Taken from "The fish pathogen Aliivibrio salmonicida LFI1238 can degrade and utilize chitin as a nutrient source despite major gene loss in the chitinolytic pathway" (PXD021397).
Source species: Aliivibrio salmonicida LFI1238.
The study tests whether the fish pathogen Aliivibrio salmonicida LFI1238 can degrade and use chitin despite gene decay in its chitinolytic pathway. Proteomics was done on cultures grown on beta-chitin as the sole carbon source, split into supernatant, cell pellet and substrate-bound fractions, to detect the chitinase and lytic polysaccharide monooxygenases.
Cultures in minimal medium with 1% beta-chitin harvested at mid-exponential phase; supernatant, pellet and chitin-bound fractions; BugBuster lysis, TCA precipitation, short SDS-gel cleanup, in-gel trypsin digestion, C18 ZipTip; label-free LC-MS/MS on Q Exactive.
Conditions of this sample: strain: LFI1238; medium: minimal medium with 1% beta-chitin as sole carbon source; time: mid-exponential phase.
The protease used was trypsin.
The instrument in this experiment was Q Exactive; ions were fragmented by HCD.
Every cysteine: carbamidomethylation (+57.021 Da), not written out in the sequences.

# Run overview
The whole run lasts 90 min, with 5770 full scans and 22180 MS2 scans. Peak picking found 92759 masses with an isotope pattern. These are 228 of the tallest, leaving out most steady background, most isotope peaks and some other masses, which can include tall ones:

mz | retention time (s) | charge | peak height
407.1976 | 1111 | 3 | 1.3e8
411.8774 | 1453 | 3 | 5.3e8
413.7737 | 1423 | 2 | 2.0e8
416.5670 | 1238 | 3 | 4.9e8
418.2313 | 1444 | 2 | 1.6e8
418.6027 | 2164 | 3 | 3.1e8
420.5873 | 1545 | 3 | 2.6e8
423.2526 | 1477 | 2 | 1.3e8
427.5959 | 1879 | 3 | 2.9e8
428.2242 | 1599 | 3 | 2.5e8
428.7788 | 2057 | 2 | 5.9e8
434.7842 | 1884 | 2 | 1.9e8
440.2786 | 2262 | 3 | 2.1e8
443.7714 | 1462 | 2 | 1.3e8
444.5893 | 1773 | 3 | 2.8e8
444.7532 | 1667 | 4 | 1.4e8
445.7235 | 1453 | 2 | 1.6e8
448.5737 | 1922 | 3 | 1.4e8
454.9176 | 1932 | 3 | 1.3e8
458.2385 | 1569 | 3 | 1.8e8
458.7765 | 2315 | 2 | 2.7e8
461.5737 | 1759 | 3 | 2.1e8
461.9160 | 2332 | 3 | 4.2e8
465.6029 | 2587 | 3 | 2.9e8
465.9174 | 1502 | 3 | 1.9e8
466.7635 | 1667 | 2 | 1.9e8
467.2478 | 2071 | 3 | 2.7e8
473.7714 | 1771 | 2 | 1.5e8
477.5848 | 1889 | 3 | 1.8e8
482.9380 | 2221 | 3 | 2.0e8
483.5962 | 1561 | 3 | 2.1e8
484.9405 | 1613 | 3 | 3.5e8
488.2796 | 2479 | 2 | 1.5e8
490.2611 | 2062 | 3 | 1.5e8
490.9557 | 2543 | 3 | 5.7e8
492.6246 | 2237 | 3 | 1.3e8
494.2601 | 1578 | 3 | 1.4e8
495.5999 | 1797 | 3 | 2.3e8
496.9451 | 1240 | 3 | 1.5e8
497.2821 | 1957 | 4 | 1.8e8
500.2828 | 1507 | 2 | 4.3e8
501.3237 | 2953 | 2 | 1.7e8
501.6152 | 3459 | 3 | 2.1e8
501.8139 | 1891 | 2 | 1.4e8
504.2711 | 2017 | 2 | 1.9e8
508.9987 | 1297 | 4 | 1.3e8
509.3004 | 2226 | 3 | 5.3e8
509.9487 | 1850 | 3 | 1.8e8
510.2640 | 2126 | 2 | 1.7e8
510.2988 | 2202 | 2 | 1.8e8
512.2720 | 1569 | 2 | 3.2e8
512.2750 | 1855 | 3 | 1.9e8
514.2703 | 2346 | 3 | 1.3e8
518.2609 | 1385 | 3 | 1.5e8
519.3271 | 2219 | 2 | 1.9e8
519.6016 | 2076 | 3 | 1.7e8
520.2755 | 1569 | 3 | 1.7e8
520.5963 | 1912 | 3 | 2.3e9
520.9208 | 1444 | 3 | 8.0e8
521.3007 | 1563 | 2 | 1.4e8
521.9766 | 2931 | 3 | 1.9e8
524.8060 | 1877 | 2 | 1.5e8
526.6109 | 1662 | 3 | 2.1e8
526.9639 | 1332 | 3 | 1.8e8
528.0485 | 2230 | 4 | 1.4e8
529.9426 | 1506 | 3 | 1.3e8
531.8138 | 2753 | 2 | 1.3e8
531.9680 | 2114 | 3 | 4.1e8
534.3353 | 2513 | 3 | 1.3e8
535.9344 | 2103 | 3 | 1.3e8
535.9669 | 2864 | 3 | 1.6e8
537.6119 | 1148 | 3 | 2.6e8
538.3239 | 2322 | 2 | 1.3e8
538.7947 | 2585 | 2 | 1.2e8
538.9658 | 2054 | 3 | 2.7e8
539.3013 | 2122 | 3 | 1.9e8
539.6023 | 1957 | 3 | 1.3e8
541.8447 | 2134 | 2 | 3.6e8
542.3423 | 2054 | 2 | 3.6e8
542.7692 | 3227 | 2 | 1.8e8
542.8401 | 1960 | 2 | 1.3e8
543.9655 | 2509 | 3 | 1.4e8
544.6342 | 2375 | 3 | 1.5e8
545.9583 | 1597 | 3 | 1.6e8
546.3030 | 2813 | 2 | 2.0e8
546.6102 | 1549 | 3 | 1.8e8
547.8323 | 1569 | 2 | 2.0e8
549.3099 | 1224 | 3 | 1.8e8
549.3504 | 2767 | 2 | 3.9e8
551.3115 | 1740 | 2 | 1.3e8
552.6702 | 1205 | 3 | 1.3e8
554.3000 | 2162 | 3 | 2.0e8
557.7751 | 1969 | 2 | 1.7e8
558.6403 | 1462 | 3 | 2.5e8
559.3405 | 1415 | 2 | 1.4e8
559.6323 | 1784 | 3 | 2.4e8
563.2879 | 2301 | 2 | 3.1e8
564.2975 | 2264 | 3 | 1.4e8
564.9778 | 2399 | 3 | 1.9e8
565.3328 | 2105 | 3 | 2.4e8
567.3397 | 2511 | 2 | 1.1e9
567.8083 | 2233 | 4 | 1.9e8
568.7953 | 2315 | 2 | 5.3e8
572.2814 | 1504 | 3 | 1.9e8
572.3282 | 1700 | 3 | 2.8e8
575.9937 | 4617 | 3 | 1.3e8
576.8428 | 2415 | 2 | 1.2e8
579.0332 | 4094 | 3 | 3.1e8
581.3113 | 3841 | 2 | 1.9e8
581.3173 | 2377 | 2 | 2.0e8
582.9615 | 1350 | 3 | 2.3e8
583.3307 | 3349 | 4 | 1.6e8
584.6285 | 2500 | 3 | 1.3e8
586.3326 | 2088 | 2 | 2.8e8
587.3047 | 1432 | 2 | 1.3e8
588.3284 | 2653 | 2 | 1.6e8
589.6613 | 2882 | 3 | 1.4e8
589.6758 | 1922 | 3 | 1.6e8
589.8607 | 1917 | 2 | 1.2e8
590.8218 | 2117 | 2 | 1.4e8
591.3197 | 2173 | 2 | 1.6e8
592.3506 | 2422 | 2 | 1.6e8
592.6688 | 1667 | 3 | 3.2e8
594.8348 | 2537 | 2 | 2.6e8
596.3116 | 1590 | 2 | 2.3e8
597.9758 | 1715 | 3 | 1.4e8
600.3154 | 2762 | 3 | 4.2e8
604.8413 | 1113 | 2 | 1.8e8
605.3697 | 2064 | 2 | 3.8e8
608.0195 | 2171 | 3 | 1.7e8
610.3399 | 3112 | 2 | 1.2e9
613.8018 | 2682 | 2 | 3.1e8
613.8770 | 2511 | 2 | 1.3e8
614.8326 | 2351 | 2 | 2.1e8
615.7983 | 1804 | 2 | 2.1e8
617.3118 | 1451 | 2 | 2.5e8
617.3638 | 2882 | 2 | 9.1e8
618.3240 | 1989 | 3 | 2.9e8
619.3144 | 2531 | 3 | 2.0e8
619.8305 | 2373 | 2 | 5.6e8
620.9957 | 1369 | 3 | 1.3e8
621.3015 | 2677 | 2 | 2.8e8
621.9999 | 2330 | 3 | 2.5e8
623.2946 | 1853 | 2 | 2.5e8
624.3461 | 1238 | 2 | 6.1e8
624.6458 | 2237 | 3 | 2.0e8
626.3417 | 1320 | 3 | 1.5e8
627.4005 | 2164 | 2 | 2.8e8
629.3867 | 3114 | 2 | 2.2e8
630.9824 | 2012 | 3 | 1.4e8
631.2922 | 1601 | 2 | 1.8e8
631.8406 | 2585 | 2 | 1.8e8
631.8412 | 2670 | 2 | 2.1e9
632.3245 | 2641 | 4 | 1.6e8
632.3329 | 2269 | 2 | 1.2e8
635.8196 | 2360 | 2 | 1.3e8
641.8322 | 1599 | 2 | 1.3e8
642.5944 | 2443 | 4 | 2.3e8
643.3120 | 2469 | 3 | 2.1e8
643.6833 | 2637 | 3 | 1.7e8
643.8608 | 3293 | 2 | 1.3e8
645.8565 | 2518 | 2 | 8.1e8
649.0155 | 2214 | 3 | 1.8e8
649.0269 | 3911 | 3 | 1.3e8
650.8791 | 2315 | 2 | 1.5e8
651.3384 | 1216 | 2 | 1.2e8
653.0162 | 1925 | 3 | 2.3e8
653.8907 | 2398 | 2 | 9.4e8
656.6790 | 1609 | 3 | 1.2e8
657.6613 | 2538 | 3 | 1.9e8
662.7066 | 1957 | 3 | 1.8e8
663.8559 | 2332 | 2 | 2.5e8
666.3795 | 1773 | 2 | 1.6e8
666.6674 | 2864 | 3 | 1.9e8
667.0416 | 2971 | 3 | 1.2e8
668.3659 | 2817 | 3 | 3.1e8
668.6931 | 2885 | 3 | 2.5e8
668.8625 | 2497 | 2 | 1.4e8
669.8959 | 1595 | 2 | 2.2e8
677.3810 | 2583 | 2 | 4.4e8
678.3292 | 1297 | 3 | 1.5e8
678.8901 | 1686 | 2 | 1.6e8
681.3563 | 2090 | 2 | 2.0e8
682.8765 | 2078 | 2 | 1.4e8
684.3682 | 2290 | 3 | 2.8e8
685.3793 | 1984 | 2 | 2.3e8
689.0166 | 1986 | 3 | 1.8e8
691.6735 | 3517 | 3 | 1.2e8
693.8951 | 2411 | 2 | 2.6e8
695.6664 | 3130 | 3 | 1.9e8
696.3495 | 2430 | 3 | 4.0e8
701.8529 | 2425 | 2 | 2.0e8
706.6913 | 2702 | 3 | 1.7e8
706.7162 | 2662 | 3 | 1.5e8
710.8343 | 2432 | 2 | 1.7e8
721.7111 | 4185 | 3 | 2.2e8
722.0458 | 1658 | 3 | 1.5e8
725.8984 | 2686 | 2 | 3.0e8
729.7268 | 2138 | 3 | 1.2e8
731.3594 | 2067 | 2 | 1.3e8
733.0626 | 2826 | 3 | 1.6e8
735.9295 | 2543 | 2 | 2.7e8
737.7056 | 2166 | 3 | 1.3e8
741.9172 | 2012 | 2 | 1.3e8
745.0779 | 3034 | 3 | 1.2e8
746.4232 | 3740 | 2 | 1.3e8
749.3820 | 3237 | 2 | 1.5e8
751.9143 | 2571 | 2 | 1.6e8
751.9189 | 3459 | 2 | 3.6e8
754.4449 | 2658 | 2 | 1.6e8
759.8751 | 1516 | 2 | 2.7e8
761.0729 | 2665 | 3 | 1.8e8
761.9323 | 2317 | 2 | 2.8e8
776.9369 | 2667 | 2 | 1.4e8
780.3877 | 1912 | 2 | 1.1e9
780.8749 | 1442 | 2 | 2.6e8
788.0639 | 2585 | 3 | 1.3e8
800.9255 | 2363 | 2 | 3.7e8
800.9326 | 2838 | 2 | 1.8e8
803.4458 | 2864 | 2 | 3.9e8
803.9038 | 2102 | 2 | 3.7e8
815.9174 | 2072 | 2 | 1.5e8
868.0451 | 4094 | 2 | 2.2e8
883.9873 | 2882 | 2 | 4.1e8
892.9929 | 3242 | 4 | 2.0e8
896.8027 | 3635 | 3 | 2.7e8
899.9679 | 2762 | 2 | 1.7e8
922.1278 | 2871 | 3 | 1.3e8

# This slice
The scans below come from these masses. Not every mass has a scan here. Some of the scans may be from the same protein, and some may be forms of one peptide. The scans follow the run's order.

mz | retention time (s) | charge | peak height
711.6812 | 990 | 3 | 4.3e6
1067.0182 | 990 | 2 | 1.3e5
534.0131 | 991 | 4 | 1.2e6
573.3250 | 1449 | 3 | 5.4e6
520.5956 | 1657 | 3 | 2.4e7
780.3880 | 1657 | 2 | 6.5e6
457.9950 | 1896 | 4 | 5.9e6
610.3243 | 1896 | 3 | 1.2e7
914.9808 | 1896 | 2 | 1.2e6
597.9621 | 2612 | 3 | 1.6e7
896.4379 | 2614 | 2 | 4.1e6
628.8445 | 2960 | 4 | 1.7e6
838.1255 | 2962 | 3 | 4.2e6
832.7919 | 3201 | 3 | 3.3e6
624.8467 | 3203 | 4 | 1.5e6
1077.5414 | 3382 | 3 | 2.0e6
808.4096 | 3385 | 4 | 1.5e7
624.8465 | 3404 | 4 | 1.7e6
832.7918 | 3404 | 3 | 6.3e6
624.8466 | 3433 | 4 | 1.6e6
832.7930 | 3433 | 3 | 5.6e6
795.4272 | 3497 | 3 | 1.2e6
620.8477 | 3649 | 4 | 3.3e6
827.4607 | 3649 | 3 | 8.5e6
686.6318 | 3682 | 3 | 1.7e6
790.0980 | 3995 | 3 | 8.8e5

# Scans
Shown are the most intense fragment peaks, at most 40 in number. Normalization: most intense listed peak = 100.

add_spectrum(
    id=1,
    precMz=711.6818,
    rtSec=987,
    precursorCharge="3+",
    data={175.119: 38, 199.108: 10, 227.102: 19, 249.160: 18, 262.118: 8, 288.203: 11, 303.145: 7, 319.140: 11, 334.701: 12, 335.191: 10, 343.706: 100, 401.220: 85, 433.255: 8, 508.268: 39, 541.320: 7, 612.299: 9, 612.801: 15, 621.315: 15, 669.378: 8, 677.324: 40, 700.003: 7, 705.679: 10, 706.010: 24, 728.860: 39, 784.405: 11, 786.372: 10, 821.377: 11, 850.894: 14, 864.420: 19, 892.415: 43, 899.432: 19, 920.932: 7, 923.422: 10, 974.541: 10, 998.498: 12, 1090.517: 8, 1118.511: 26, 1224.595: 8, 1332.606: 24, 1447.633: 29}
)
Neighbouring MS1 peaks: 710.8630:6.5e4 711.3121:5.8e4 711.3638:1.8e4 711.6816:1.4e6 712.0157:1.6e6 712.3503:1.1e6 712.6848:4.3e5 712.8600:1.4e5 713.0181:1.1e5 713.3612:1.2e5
Candidate: LYREDGSAPEVDDQNRLR, probability 99%
From: Enoyl-[acyl-carrier-protein] reductase [NADH] (fabV, B6EHQ2)
Marked peaks: 175.119 (y1), 288.203 (y2), 343.706 (y5(2+)), 401.220 (y6(2+)), 508.268 (y8(2+)), 621.315 (y10(2+)), 728.860 (y13(2+)), 786.372 (y14(2+)), 850.894 (y15(2+)), 433.255 (b3), 677.324 (b5), 821.377 (b7), 892.415 (b8), 1118.511 (b10), 1332.606 (b12), 1447.633 (b13), 923.422 (b16(2+)), 541.320 (y4-NH3), 669.378 (y5-NH3), 335.191 (y5-NH3(2+)), 784.405 (y6-NH3), 899.432 (y7-NH3), 998.498 (y8-NH3), 1224.595 (y10-NH3), 612.801 (y10-NH3(2+)), 249.160 (a2), 864.420 (a8), 1090.517 (a10), 705.679 (parent-H2O(3+)), 706.010 (parent-NH3(3+)), 199.108 (internal PE-CO), 227.102 (internal PE)

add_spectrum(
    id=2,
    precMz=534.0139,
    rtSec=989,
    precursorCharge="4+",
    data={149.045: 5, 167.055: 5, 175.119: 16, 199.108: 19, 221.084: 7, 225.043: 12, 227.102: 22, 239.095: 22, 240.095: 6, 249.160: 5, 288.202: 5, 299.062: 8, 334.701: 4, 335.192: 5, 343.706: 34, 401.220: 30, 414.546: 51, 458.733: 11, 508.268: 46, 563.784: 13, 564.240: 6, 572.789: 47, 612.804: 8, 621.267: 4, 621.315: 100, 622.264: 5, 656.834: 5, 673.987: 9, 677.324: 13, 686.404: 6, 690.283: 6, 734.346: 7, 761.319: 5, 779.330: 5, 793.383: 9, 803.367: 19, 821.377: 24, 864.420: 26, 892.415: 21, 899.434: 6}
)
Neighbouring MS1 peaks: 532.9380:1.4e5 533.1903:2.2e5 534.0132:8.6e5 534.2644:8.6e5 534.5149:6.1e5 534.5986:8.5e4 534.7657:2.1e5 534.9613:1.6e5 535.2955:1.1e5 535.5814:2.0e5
Same neutral mass as scan 1, at another charge and at about the same time. Shared peaks include scan 1's b7, b8, y1, y2, y5(2+), y6(2+), y8(2+) and y10(2+).
Candidate: LYREDGSAPEVDDQNRLR, probability 99%
From: Enoyl-[acyl-carrier-protein] reductase [NADH] (fabV, B6EHQ2)
Marked peaks: 175.119 (y1), 288.202 (y2), 686.404 (y5), 343.706 (y5(2+)), 401.220 (y6(2+)), 458.733 (y7(2+)), 508.268 (y8(2+)), 572.789 (y9(2+)), 621.315 (y10(2+)), 414.546 (y10(3+)), 656.834 (y11(2+)), 673.987 (y17(3+)), 677.324 (b5), 734.346 (b6), 821.377 (b7), 892.415 (b8), 335.192 (y5-NH3(2+)), 899.434 (y7-NH3), 563.784 (y9-H2O(2+)), 612.804 (y10-NH3(2+)), 803.367 (b7-H2O), 249.160 (a2), 793.383 (a7), 864.420 (a8), 199.108 (internal PE-CO), 227.102 (internal PE), 564.240 (internal YRED)

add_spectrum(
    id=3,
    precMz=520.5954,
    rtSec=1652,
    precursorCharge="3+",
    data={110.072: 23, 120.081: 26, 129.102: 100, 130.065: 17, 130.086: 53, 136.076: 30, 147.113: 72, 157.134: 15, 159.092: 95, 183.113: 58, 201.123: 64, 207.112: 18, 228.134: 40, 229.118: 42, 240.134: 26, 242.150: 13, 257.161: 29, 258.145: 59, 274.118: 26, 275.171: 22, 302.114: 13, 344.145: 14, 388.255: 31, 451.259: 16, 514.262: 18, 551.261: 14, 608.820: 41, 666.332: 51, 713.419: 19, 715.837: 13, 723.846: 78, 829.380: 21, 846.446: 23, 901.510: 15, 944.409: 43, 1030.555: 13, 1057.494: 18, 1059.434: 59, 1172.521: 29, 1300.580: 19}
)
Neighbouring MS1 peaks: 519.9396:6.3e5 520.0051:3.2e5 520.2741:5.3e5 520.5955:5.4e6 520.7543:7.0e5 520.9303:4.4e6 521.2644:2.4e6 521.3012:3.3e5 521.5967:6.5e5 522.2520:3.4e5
Candidate: LDDWELREDIQK, probability 99%
From: Enoyl-[acyl-carrier-protein] reductase [NADH] (fabV, B6EHQ2)
Marked peaks: 147.113 (y1), 275.171 (y2), 388.255 (y3), 901.510 (y7), 451.259 (y7(2+)), 1030.555 (y8), 608.820 (y9(2+)), 666.332 (y10(2+)), 723.846 (y11(2+)), 229.118 (b2), 344.145 (b3), 1057.494 (b8), 1172.521 (b9), 129.102 (y1-H2O), 130.086 (y1-NH3), 257.161 (y2-H2O), 258.145 (y2-NH3), 201.123 (a2), 242.150 (internal IQ), 274.118 (internal DW-CO), 302.114 (internal DW), 514.262 (internal LRED), 159.092 (immonium W)

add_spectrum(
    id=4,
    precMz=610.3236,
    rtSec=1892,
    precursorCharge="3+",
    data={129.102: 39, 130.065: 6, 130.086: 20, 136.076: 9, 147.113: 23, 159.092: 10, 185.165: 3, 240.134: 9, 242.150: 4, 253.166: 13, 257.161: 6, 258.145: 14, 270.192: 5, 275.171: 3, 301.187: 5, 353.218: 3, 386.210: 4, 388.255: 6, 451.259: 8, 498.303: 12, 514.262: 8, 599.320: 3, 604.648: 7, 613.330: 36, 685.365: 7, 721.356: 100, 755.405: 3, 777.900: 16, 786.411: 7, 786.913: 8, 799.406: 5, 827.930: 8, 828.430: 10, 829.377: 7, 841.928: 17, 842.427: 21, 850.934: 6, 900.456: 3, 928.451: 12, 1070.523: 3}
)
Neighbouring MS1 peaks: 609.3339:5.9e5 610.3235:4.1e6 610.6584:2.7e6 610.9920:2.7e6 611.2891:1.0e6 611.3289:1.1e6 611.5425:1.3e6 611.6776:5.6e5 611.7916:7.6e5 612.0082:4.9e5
Against scan 3, this peptide measures about 269.18 Da heavier. Shared peaks include that scan's y1, y2, y3 and y7(2+). Moved by the same mass: that scan's b2 to 498.303 (b4 here), b3 to 613.330 (b5 here).
Candidate: LRLDDWELREDIQK, probability 99%
From: Enoyl-[acyl-carrier-protein] reductase [NADH] (fabV, B6EHQ2)
Marked peaks: 147.113 (y1), 275.171 (y2), 388.255 (y3), 451.259 (y7(2+)), 270.192 (b2), 498.303 (b4), 613.330 (b5), 799.406 (b6), 928.451 (b7), 599.320 (b9(2+)), 721.356 (b11(2+)), 777.900 (b12(2+)), 841.928 (b13(2+)), 129.102 (y1-H2O), 130.086 (y1-NH3), 257.161 (y2-H2O), 258.145 (y2-NH3), 253.166 (b2-NH3), 900.456 (a7), 604.648 (parent-NH3(3+)), 242.150 (internal IQ), 514.262 (internal LRED), 159.092 (immonium W), 842.427 (b13(2+) 13C)

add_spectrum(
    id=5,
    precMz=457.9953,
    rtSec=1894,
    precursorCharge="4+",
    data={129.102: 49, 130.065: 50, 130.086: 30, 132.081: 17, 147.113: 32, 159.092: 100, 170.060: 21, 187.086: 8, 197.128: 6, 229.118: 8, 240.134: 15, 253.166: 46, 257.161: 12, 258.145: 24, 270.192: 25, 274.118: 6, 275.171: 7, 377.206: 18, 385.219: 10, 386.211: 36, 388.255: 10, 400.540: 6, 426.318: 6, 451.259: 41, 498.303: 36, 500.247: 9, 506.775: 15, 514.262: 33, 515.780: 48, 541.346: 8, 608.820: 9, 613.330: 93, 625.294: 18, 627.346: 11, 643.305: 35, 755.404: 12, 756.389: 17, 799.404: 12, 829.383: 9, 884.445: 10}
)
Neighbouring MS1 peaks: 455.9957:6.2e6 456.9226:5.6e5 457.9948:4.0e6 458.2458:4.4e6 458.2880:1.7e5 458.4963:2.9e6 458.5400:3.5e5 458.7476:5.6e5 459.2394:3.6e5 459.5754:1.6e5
The same neutral mass as scan 4, in a different charge state and at about the same time. Shared peaks include scan 4's b2, b4, b5, b6, y1, y2, y3 and y7(2+).
Candidate: LRLDDWELREDIQK, probability 99%
From: Enoyl-[acyl-carrier-protein] reductase [NADH] (fabV, B6EHQ2)
Marked peaks: 147.113 (y1), 275.171 (y2), 388.255 (y3), 451.259 (y7(2+)), 515.780 (y8(2+)), 608.820 (y9(2+)), 270.192 (b2), 498.303 (b4), 613.330 (b5), 799.404 (b6), 129.102 (y1-H2O), 130.086 (y1-NH3), 257.161 (y2-H2O), 258.145 (y2-NH3), 506.775 (y8-H2O(2+)), 253.166 (b2-NH3), 229.118 (internal LD), 385.219 (internal RLD), 500.247 (internal RLDD), 514.262 (internal LRED), 159.092 (immonium W)

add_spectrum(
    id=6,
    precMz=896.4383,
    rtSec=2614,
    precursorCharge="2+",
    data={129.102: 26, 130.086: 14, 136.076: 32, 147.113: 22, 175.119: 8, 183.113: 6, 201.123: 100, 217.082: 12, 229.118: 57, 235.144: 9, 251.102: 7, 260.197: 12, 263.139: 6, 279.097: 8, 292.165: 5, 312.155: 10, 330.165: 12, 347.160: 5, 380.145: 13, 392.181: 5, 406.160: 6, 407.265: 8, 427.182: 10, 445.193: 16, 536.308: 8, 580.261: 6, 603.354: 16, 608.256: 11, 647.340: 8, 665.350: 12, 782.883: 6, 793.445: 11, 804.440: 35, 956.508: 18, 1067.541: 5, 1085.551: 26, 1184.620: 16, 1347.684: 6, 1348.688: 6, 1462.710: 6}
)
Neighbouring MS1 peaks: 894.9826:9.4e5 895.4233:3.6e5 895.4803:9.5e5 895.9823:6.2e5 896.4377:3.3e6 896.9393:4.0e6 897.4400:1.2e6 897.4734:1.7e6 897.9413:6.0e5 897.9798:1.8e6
Candidate: DLTDYVEYKEEFLK, probability 99%
From: Enoyl-[acyl-carrier-protein] reductase [NADH] (fabV, B6EHQ2)
Marked peaks: 147.113 (y1), 260.197 (y2), 407.265 (y3), 536.308 (y4), 665.350 (y5), 793.445 (y6), 956.508 (y7), 1085.551 (y8), 1184.620 (y9), 1347.684 (y10), 1462.710 (y11), 229.118 (b2), 330.165 (b3), 445.193 (b4), 608.256 (b5), 129.102 (y1-H2O), 130.086 (y1-NH3), 647.340 (y5-H2O), 1067.541 (y8-H2O), 312.155 (b3-H2O), 427.182 (b4-H2O), 201.123 (a2), 580.261 (a5), 217.082 (internal TD), 235.144 (internal YV-CO), 251.102 (internal DY-CO), 263.139 (internal YV), 279.097 (internal DY), 292.165 (internal YK), 380.145 (internal TDY), 392.181 (internal YVE), 406.160 (internal EEF), 136.076 (immonium Y), 1348.688 (y10 13C)

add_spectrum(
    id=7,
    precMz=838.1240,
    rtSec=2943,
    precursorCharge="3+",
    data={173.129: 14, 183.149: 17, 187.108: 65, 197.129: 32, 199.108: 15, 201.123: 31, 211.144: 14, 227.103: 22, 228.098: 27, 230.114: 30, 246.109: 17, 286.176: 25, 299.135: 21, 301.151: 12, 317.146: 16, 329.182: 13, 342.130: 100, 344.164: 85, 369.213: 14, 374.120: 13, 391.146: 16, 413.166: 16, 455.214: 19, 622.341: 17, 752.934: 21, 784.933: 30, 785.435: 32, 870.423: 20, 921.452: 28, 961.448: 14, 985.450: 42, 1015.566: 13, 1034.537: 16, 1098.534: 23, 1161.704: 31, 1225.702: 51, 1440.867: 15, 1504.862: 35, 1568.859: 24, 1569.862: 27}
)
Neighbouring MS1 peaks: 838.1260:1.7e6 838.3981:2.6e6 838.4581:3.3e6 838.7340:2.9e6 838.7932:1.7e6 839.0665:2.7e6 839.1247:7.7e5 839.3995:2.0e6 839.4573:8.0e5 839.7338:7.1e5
Candidate: SVVTQASSAIPVM(+15.99)PLYIAM(+15.99)VFKK, probability 60%
From: Enoyl-[acyl-carrier-protein] reductase [NADH] (fabV, B6EHQ2), if the peptide is right
Marked peaks: 1015.566 (y8), 1225.702 (y10), 1568.859 (y13), 784.933 (y13(2+)), 187.108 (b2), 286.176 (b3), 1161.704 (y10-CH4SO), 1504.862 (y13-CH4SO), 752.934 (y13-CH4SO(2+)), 369.213 (b4-H2O), 228.098 (internal ASS-H2O), 246.109 (internal ASS), 301.151 (internal TQA), 317.146 (internal ASSA), 329.182 (internal VTQ), 344.164 (internal PVM(+15.99)), 785.435 (y13(2+) 13C), 1569.862 (y13 13C)
Probable second peptide in the scan: QMMIESGIAPEDLLDTM(+15.99)SSTTVK, 3+, precursor 838.40. Ions: 391.146 (b3), 622.341 (y6), 870.423 (y8), 961.448 (b9), 985.450 (y9), 1098.534 (y10)

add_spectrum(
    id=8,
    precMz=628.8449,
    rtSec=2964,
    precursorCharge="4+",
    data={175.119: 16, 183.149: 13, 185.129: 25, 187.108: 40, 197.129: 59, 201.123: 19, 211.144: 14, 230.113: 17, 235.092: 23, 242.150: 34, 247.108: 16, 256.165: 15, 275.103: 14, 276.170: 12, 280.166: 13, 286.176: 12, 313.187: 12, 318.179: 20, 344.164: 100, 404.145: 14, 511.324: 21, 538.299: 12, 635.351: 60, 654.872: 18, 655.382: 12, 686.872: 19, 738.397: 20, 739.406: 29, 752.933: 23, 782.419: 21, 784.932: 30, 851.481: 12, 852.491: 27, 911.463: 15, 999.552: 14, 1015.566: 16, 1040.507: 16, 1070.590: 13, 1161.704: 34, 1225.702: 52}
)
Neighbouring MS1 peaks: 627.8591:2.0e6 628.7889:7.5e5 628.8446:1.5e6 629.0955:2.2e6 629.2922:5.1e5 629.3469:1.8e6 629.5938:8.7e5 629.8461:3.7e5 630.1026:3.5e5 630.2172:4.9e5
Candidate: SVVTQASSAIPVM(+15.99)PLYIAM(+15.99)VFKK, probability 90%
From: Enoyl-[acyl-carrier-protein] reductase [NADH] (fabV, B6EHQ2)
Marked peaks: 1015.566 (y8), 1225.702 (y10), 686.872 (y11(2+)), 784.932 (y13(2+)), 999.552 (y18(2+)), 187.108 (b2), 286.176 (b3), 1161.704 (y10-CH4SO), 654.872 (y11-CH4SO(2+)), 752.933 (y13-CH4SO(2+)), 344.164 (internal PVM(+15.99))

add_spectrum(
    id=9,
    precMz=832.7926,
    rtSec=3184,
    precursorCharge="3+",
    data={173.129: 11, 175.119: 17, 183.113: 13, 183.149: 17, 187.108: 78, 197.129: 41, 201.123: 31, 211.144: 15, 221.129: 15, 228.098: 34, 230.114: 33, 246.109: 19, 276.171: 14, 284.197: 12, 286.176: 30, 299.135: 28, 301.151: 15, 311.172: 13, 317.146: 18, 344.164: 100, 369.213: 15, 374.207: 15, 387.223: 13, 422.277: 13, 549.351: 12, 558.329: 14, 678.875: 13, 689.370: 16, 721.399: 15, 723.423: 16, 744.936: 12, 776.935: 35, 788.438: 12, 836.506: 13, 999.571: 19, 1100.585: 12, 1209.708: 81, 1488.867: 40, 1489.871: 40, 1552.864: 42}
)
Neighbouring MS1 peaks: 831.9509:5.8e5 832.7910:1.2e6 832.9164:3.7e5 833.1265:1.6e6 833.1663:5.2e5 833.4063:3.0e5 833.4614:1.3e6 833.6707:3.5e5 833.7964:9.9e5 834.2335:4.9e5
Compared with scan 8, the neutral mass is about 15.99 Da lighter. The peaks in common include scan 8's b2 and b3. Moved by the same mass, divided by the ion's charge: scan 8's y8 to 999.571, y10 to 1209.708, y11(2+) to 678.875, y13(2+) to 776.935.
Candidate: SVVTQASSAIPVM(+15.99)PLYIAMVFKK, probability 90%
From: Enoyl-[acyl-carrier-protein] reductase [NADH] (fabV, B6EHQ2)
Marked peaks: 422.277 (y3), 723.423 (y6), 836.506 (y7), 999.571 (y8), 1209.708 (y10), 678.875 (y11(2+)), 1552.864 (y13), 776.935 (y13(2+)), 187.108 (b2), 286.176 (b3), 387.223 (b4), 1488.867 (y13-CH4SO), 744.936 (y13-CH4SO(2+)), 369.213 (b4-H2O), 228.098 (internal ASS-H2O), 246.109 (internal ASS), 301.151 (internal TQA), 317.146 (internal ASSA), 344.164 (internal PVM(+15.99)), 374.207 (internal PLY), 558.329 (internal PLYIA), 689.370 (internal PLYIAM), 1489.871 (y13-CH4SO 13C)

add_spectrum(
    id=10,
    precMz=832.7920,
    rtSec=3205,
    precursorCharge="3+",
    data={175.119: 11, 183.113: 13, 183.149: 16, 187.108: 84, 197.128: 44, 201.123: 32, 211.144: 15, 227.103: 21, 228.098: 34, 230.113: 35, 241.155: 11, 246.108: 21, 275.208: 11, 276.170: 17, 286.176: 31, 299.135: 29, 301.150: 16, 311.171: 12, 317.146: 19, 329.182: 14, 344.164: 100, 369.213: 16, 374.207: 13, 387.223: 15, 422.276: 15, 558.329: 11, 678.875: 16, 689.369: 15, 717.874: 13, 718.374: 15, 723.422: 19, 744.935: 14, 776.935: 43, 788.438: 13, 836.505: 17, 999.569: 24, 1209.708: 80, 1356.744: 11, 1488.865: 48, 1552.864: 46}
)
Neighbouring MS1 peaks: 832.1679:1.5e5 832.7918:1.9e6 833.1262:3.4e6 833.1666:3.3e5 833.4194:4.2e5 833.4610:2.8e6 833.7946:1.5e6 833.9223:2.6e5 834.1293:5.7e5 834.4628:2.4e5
Same precursor as scan 9 and at about the same time. Shared peaks include scan 9's y3, y6, y7, y8, y10, y11(2+), y13 and y13(2+).
Candidate: SVVTQASSAIPVM(+15.99)PLYIAMVFKK, probability 99%
From: Enoyl-[acyl-carrier-protein] reductase [NADH] (fabV, B6EHQ2)
Marked peaks: 275.208 (y2), 422.276 (y3), 723.422 (y6), 836.505 (y7), 999.569 (y8), 1209.708 (y10), 1356.744 (y11), 678.875 (y11(2+)), 1552.864 (y13), 776.935 (y13(2+)), 187.108 (b2), 286.176 (b3), 387.223 (b4), 1488.865 (y13-CH4SO), 744.935 (y13-CH4SO(2+)), 369.213 (b4-H2O), 183.113 (internal VT-H2O), 183.149 (internal IP-CO), 197.128 (internal PV), 201.123 (internal VT), 211.144 (internal IP), 228.098 (internal ASS-H2O), 230.113 (internal TQ), 246.108 (internal ASS), 276.170 (internal FK), 301.150 (internal TQA), 311.171 (internal VTQ-H2O), 317.146 (internal ASSA), 329.182 (internal VTQ), 344.164 (internal PVM(+15.99)), 374.207 (internal PLY), 558.329 (internal PLYIA), 689.369 (internal PLYIAM)

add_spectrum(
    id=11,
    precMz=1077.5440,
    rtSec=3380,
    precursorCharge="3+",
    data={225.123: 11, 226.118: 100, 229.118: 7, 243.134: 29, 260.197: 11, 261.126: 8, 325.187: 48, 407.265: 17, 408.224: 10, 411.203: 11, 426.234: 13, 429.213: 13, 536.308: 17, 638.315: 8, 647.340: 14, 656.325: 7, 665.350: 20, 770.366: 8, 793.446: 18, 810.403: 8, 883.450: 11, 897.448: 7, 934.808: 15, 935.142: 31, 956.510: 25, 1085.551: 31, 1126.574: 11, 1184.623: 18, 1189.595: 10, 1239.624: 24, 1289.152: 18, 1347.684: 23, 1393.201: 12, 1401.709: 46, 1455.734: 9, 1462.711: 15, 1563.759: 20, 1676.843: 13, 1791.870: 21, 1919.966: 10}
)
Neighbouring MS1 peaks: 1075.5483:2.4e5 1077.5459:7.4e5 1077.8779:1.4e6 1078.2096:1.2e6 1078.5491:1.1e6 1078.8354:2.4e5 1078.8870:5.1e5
Relative to scan 6, the neutral mass is about 1438.75 Da heavier. Recurring here: scan 6's y4, y5, y6, y7, y8, y9, y10 and y11.
Candidate: ELWPQVTTENLKDLTDYVEYKEEFLK, probability 99%
From: Enoyl-[acyl-carrier-protein] reductase [NADH] (fabV, B6EHQ2)
Marked peaks: 260.197 (y2), 407.265 (y3), 536.308 (y4), 665.350 (y5), 793.446 (y6), 956.510 (y7), 1085.551 (y8), 1184.623 (y9), 1347.684 (y10), 1462.711 (y11), 1563.759 (y12), 1676.843 (y13), 1791.870 (y14), 1919.966 (y15), 1239.624 (y20(2+)), 1289.152 (y21(2+)), 1401.709 (y23(2+)), 934.808 (y23(3+)), 243.134 (b2), 429.213 (b3), 647.340 (y5-H2O), 1393.201 (y23-NH3(2+)), 225.123 (b2-H2O), 411.203 (b3-H2O), 226.118 (internal PQ), 229.118 (internal DL), 325.187 (internal PQV), 426.234 (internal PQVT), 656.325 (internal PQVTTE), 935.142 (y23(3+) 13C)

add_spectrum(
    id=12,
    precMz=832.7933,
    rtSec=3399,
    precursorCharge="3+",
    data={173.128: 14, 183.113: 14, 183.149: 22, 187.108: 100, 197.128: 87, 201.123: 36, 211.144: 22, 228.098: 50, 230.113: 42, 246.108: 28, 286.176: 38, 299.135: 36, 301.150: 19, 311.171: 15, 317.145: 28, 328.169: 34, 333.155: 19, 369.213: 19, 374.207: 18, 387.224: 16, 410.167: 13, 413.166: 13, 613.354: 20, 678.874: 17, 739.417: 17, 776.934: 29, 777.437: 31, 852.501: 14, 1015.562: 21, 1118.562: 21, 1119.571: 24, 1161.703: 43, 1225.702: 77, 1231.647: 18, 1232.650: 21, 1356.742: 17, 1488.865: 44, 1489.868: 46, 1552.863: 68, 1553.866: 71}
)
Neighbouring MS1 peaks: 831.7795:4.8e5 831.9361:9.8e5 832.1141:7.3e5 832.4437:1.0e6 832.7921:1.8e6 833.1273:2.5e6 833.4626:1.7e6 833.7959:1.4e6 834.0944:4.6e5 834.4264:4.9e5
Same precursor as scan 9, but 4 min later. A modification may sit on another residue here, which would move the fragments between the two sites. Shared peaks include that scan's b2, b3, b4, y11(2+), y13 and y13(2+).
Candidate: SVVTQASSAIPVMPLYIAM(+15.99)VFKK, probability 90%
From: Enoyl-[acyl-carrier-protein] reductase [NADH] (fabV, B6EHQ2)
Marked peaks: 739.417 (y6), 852.501 (y7), 1015.562 (y8), 1225.702 (y10), 613.354 (y10(2+)), 1356.742 (y11), 678.874 (y11(2+)), 1552.863 (y13), 776.934 (y13(2+)), 187.108 (b2), 286.176 (b3), 387.224 (b4), 1161.703 (y10-CH4SO), 1488.865 (y13-CH4SO), 369.213 (b4-H2O), 228.098 (internal ASS-H2O), 246.108 (internal ASS), 301.150 (internal TQA), 317.145 (internal ASSA), 328.169 (internal PVM), 374.207 (internal PLY), 777.437 (y13(2+) 13C), 1489.868 (y13-CH4SO 13C), 1553.866 (y13 13C)

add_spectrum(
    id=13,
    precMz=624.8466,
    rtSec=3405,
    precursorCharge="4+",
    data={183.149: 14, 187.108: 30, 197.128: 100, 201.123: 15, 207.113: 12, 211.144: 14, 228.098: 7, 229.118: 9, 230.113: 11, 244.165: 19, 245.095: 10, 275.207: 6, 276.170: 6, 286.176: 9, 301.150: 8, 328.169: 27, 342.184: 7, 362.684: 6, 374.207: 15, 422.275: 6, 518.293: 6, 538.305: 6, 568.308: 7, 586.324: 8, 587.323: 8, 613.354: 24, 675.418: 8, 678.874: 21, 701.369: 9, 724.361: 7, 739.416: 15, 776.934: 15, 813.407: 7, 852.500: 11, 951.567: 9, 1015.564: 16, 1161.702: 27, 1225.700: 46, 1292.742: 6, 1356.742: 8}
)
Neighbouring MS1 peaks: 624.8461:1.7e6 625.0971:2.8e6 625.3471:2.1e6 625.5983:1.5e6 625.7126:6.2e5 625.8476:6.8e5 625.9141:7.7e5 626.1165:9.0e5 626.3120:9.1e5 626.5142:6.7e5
The same neutral mass as scan 12, at another charge and at about the same time. Recurring here: that scan's y6, y7, y8, y10, y10(2+), y11, y11(2+) and y13(2+).
Candidate: SVVTQASSAIPVMPLYIAM(+15.99)VFKK, probability 99%
From: Enoyl-[acyl-carrier-protein] reductase [NADH] (fabV, B6EHQ2)
Marked peaks: 275.207 (y2), 422.275 (y3), 739.416 (y6), 852.500 (y7), 1015.564 (y8), 1225.700 (y10), 613.354 (y10(2+)), 1356.742 (y11), 678.874 (y11(2+)), 776.934 (y13(2+)), 518.293 (y13(3+)), 187.108 (b2), 286.176 (b3), 586.324 (b6), 675.418 (y6-CH4SO), 951.567 (y8-CH4SO), 1161.702 (y10-CH4SO), 1292.742 (y11-CH4SO), 568.308 (b6-H2O), 813.407 (b9-H2O), 301.150 (internal TQA), 328.169 (internal PVM), 342.184 (internal MPL), 374.207 (internal PLY), 538.305 (internal PVMPL), 701.369 (internal PVMPLY)

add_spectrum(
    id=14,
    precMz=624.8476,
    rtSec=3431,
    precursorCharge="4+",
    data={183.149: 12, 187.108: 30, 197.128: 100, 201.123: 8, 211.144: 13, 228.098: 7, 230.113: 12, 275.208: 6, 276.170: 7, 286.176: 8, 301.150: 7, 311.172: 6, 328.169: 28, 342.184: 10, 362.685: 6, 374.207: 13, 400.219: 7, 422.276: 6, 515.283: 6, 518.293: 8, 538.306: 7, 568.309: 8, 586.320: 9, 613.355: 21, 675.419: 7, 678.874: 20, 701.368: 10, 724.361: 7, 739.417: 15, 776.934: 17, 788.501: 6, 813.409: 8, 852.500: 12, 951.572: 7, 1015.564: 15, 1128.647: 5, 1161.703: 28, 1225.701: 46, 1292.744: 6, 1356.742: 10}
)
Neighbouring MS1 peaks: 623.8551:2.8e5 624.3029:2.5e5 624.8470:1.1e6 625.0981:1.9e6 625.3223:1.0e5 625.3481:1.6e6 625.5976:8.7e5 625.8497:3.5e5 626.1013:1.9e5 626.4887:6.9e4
The same neutral mass as scan 12, in a different charge state. The peaks in common include that scan's y6, y7, y8, y10, y10(2+), y11, y11(2+) and y13(2+).
Candidate: SVVTQASSAIPVMPLYIAM(+15.99)VFKK, probability 99%
From: Enoyl-[acyl-carrier-protein] reductase [NADH] (fabV, B6EHQ2)
Marked peaks: 275.208 (y2), 422.276 (y3), 739.417 (y6), 852.500 (y7), 1015.564 (y8), 1128.647 (y9), 1225.701 (y10), 613.355 (y10(2+)), 1356.742 (y11), 678.874 (y11(2+)), 776.934 (y13(2+)), 518.293 (y13(3+)), 187.108 (b2), 286.176 (b3), 515.283 (b5), 586.320 (b6), 675.419 (y6-CH4SO), 788.501 (y7-CH4SO), 951.572 (y8-CH4SO), 1161.703 (y10-CH4SO), 1292.744 (y11-CH4SO), 568.309 (b6-H2O), 813.409 (b9-H2O), 183.149 (internal IP-CO), 197.128 (internal PV), 201.123 (internal VT), 211.144 (internal IP), 230.113 (internal TQ), 276.170 (internal FK), 301.150 (internal TQA), 328.169 (internal PVM), 342.184 (internal MPL), 374.207 (internal PLY), 400.219 (internal VTQA), 538.306 (internal PVMPL), 701.368 (internal PVMPLY)

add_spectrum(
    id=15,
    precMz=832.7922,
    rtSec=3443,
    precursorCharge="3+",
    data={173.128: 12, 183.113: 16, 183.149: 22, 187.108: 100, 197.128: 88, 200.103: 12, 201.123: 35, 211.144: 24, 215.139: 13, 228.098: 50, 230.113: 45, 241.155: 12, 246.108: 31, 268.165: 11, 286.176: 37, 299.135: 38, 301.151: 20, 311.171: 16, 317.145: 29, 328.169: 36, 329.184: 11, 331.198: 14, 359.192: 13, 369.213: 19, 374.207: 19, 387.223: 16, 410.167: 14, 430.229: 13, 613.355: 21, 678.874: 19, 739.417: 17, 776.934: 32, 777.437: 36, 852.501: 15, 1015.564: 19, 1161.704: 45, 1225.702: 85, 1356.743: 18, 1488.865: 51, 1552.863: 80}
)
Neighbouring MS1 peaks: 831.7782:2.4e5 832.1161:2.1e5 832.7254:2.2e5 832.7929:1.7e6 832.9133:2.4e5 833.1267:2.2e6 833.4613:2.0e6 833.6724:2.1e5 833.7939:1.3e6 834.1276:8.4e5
The same precursor as scan 10, but 4 min later. A modification may sit on another residue here, which would move the fragments between the two sites. The peaks in common include that scan's b2, b3, b4, y11, y11(2+), y13 and y13(2+).
Candidate: SVVTQASSAIPVMPLYIAM(+15.99)VFKK, probability 90%
From: Enoyl-[acyl-carrier-protein] reductase [NADH] (fabV, B6EHQ2)
Marked peaks: 739.417 (y6), 852.501 (y7), 1015.564 (y8), 1225.702 (y10), 613.355 (y10(2+)), 1356.743 (y11), 678.874 (y11(2+)), 1552.863 (y13), 776.934 (y13(2+)), 187.108 (b2), 286.176 (b3), 387.223 (b4), 1161.704 (y10-CH4SO), 1488.865 (y13-CH4SO), 268.165 (b3-H2O), 369.213 (b4-H2O), 173.128 (internal VT-CO), 183.113 (internal VT-H2O), 183.149 (internal IP-CO), 197.128 (internal PV), 200.103 (internal QA), 201.123 (internal VT), 211.144 (internal IP), 228.098 (internal ASS-H2O), 230.113 (internal TQ), 246.108 (internal ASS), 301.151 (internal TQA), 311.171 (internal VTQ-H2O), 317.145 (internal ASSA), 328.169 (internal PVM), 329.184 (internal VTQ), 359.192 (internal SSAI), 374.207 (internal PLY), 777.437 (y13(2+) 13C)

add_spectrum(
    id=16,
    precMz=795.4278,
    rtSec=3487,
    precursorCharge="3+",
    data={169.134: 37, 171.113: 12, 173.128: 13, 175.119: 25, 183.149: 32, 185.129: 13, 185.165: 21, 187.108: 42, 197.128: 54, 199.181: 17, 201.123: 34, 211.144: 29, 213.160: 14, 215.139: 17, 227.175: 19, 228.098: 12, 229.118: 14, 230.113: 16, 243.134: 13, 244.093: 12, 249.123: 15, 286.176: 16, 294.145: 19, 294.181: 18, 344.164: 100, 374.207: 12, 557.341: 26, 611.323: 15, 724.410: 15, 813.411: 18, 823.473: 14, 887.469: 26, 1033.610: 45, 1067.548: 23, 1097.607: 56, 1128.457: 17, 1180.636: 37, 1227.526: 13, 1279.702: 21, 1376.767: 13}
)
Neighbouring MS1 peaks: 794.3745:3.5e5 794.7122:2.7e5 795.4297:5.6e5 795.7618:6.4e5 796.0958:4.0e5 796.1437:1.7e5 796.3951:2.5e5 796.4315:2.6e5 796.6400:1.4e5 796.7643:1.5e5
Compared with scan 10, this peptide measures about 112.09 Da lighter. The peaks in common include scan 10's b2 and b3. Moved by the same mass: scan 10's y6 to 611.323 (y5 here), y7 to 724.410 (y6 here), y8 to 887.469 (y7 here), y10 to 1097.607 (y9 here).
Candidate: SVVTQASSAIPVM(+15.99)PLYIAM(+15.99)VFK, probability 90%
From: Enoyl-[acyl-carrier-protein] reductase [NADH] (fabV, B6EHQ2)
Marked peaks: 294.181 (y2), 197.128 (y3(2+)), 611.323 (y5), 724.410 (y6), 887.469 (y7), 1097.607 (y9), 187.108 (b2), 286.176 (b3), 823.473 (y7-CH4SO), 1033.610 (y9-CH4SO), 1180.636 (y10-CH4SO), 1376.767 (y12-CH4SO), 813.411 (b9-H2O), 344.164 (internal PVM(+15.99)), 374.207 (internal PLY)

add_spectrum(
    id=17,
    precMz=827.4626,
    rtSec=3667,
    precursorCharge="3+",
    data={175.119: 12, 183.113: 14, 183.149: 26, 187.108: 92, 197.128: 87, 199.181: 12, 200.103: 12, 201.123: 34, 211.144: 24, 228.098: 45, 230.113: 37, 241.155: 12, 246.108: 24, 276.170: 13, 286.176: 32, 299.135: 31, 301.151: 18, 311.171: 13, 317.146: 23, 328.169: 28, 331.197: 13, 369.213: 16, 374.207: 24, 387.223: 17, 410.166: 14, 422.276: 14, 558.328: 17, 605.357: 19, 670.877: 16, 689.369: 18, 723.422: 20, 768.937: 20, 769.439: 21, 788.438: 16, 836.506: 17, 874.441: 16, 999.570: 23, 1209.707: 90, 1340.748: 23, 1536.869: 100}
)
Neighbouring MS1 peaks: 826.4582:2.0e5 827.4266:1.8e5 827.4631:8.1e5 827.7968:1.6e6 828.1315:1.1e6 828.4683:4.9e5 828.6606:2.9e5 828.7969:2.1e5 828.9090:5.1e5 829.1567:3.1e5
Against scan 10, this peptide measures about 15.99 Da lighter. The peaks in common include scan 10's b2, b3, b4, y3, y6, y7, y8 and y10. Moved by the same mass, divided by the ion's charge: that scan's y11 to 1340.748, y11(2+) to 670.877, y13 to 1536.869, y13(2+) to 768.937.
Candidate: SVVTQASSAIPVMPLYIAMVFKK, probability 90%
From: Enoyl-[acyl-carrier-protein] reductase [NADH] (fabV, B6EHQ2)
Marked peaks: 422.276 (y3), 723.422 (y6), 836.506 (y7), 999.570 (y8), 1209.707 (y10), 605.357 (y10(2+)), 1340.748 (y11), 670.877 (y11(2+)), 1536.869 (y13), 768.937 (y13(2+)), 187.108 (b2), 286.176 (b3), 387.223 (b4), 369.213 (b4-H2O), 183.113 (internal VT-H2O), 183.149 (internal IP-CO), 197.128 (internal PV), 200.103 (internal QA), 201.123 (internal VT), 211.144 (internal IP), 228.098 (internal ASS-H2O), 230.113 (internal TQ), 246.108 (internal ASS), 276.170 (internal FK), 301.151 (internal TQA), 317.146 (internal ASSA), 328.169 (internal PVM), 374.207 (internal PLY), 558.328 (internal PLYIA), 689.369 (internal PLYIAM), 769.439 (y13(2+) 13C)

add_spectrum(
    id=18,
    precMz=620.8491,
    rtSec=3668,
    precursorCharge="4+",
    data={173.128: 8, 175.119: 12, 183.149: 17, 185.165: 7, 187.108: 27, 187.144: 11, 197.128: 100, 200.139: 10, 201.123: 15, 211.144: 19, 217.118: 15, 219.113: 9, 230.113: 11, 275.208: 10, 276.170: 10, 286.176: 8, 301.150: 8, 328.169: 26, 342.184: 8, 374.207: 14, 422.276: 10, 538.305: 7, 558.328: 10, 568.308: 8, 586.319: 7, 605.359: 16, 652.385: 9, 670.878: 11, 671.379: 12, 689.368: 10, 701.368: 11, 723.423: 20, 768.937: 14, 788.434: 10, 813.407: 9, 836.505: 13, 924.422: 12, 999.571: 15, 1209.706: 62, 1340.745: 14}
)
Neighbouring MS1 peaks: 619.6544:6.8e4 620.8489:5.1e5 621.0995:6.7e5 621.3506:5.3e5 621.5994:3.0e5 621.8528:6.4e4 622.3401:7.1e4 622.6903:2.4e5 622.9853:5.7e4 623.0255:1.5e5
The same neutral mass as scan 17, at another charge and at about the same time. Shared peaks include scan 17's y6, y7, y8, y10, y10(2+), y11, y11(2+) and y13(2+).
Candidate: SVVTQASSAIPVMPLYIAMVFKK, probability 99%
From: Enoyl-[acyl-carrier-protein] reductase [NADH] (fabV, B6EHQ2)
Marked peaks: 275.208 (y2), 422.276 (y3), 652.385 (y5), 723.423 (y6), 836.505 (y7), 999.571 (y8), 1209.706 (y10), 605.359 (y10(2+)), 1340.745 (y11), 670.878 (y11(2+)), 768.937 (y13(2+)), 187.108 (b2), 286.176 (b3), 586.319 (b6), 568.308 (b6-H2O), 813.407 (b9-H2O), 558.328 (a6), 173.128 (internal VT-CO), 183.149 (internal IP-CO), 197.128 (internal PV), 201.123 (internal VT), 211.144 (internal IP), 230.113 (internal TQ), 276.170 (internal FK), 301.150 (internal TQA), 328.169 (internal PVM), 342.184 (internal MPL), 374.207 (internal PLY), 538.305 (internal PVMPL), 689.368 (internal PLYIAM), 701.368 (internal PVMPLY), 671.379 (y11(2+) 13C)

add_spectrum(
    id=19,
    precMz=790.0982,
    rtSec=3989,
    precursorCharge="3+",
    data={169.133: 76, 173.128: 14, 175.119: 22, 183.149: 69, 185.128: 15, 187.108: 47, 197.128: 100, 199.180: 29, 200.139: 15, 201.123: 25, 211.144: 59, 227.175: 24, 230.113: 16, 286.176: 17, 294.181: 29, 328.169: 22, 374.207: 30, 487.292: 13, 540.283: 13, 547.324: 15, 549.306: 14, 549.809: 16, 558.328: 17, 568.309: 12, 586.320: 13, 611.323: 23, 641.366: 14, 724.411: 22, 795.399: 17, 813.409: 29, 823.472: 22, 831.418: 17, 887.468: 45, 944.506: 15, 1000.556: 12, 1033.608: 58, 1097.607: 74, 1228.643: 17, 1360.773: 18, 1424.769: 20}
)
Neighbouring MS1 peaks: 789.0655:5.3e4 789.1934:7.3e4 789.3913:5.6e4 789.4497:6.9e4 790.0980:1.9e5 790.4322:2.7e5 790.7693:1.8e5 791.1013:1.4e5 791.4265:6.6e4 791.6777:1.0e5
Compared with scan 16, the neutral mass is about 15.99 Da lighter. The peaks in common include scan 16's b2, b3, y2, y3(2+), y5, y6, y7 and y9.
Candidate: SVVTQASSAIPVMPLYIAM(+15.99)VFK, probability 90%
From: Enoyl-[acyl-carrier-protein] reductase [NADH] (fabV, B6EHQ2)
Marked peaks: 294.181 (y2), 197.128 (y3(2+)), 540.283 (y4), 611.323 (y5), 724.411 (y6), 887.468 (y7), 1000.556 (y8), 1097.607 (y9), 549.306 (y9(2+)), 1228.643 (y10), 1424.769 (y12), 187.108 (b2), 286.176 (b3), 586.320 (b6), 831.418 (b9), 944.506 (b10), 547.324 (y5-CH4SO), 823.472 (y7-CH4SO), 1033.608 (y9-CH4SO), 1360.773 (y12-CH4SO), 568.309 (b6-H2O), 813.409 (b9-H2O), 558.328 (a6), 173.128 (internal VT-CO), 183.149 (internal IP-CO), 185.128 (internal AI), 201.123 (internal VT), 211.144 (internal IP), 230.113 (internal TQ), 328.169 (internal PVM), 374.207 (internal PLY), 487.292 (internal PLYI), 549.809 (y9(2+) 13C)

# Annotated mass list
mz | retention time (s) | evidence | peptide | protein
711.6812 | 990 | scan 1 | LYREDGSAPEVDDQNRLR | fabV
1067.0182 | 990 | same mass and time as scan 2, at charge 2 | LYREDGSAPEVDDQNRLR | fabV
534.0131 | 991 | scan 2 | LYREDGSAPEVDDQNRLR | fabV
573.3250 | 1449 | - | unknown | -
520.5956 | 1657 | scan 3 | LDDWELREDIQK | fabV
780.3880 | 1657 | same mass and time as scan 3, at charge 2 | LDDWELREDIQK | fabV
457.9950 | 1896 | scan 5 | LRLDDWELREDIQK | fabV
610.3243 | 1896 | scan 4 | LRLDDWELREDIQK | fabV
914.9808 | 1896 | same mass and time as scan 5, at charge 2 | LRLDDWELREDIQK | fabV
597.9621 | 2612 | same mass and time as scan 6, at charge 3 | DLTDYVEYKEEFLK | fabV
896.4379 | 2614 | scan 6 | DLTDYVEYKEEFLK | fabV
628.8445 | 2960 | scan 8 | SVVTQASSAIPVM(+15.99)PLYIAM(+15.99)VFKK | fabV
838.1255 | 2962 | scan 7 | SVVTQASSAIPVM(+15.99)PLYIAM(+15.99)VFKK (uncertain) | fabV, if the peptide is right
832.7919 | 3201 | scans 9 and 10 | SVVTQASSAIPVM(+15.99)PLYIAMVFKK | fabV
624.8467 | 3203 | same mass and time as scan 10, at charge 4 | SVVTQASSAIPVM(+15.99)PLYIAMVFKK | fabV
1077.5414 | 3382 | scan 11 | ELWPQVTTENLKDLTDYVEYKEEFLK | fabV
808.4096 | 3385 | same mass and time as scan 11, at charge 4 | ELWPQVTTENLKDLTDYVEYKEEFLK | fabV
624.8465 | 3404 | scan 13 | SVVTQASSAIPVMPLYIAM(+15.99)VFKK | fabV
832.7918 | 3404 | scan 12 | SVVTQASSAIPVMPLYIAM(+15.99)VFKK | fabV
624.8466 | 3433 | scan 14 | SVVTQASSAIPVMPLYIAM(+15.99)VFKK | fabV
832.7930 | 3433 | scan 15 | SVVTQASSAIPVMPLYIAM(+15.99)VFKK | fabV
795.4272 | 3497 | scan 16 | SVVTQASSAIPVM(+15.99)PLYIAM(+15.99)VFK | fabV
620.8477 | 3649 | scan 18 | SVVTQASSAIPVMPLYIAMVFKK | fabV
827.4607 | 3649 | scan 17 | SVVTQASSAIPVMPLYIAMVFKK | fabV
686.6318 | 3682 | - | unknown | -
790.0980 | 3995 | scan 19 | SVVTQASSAIPVMPLYIAM(+15.99)VFK | fabV

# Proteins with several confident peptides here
- Scans 1, 2, 3, 4, 5, 6, 8, 9, 10, 11, 12, 13, 14, 15, 16, 17, 18 and 19: 7 peptides of Enoyl-[acyl-carrier-protein] reductase [NADH] (fabV, B6EHQ2). These scans cover residues 272-294, 316-345 and 349-374 of its 400 residues. Scan 7 may belong here too.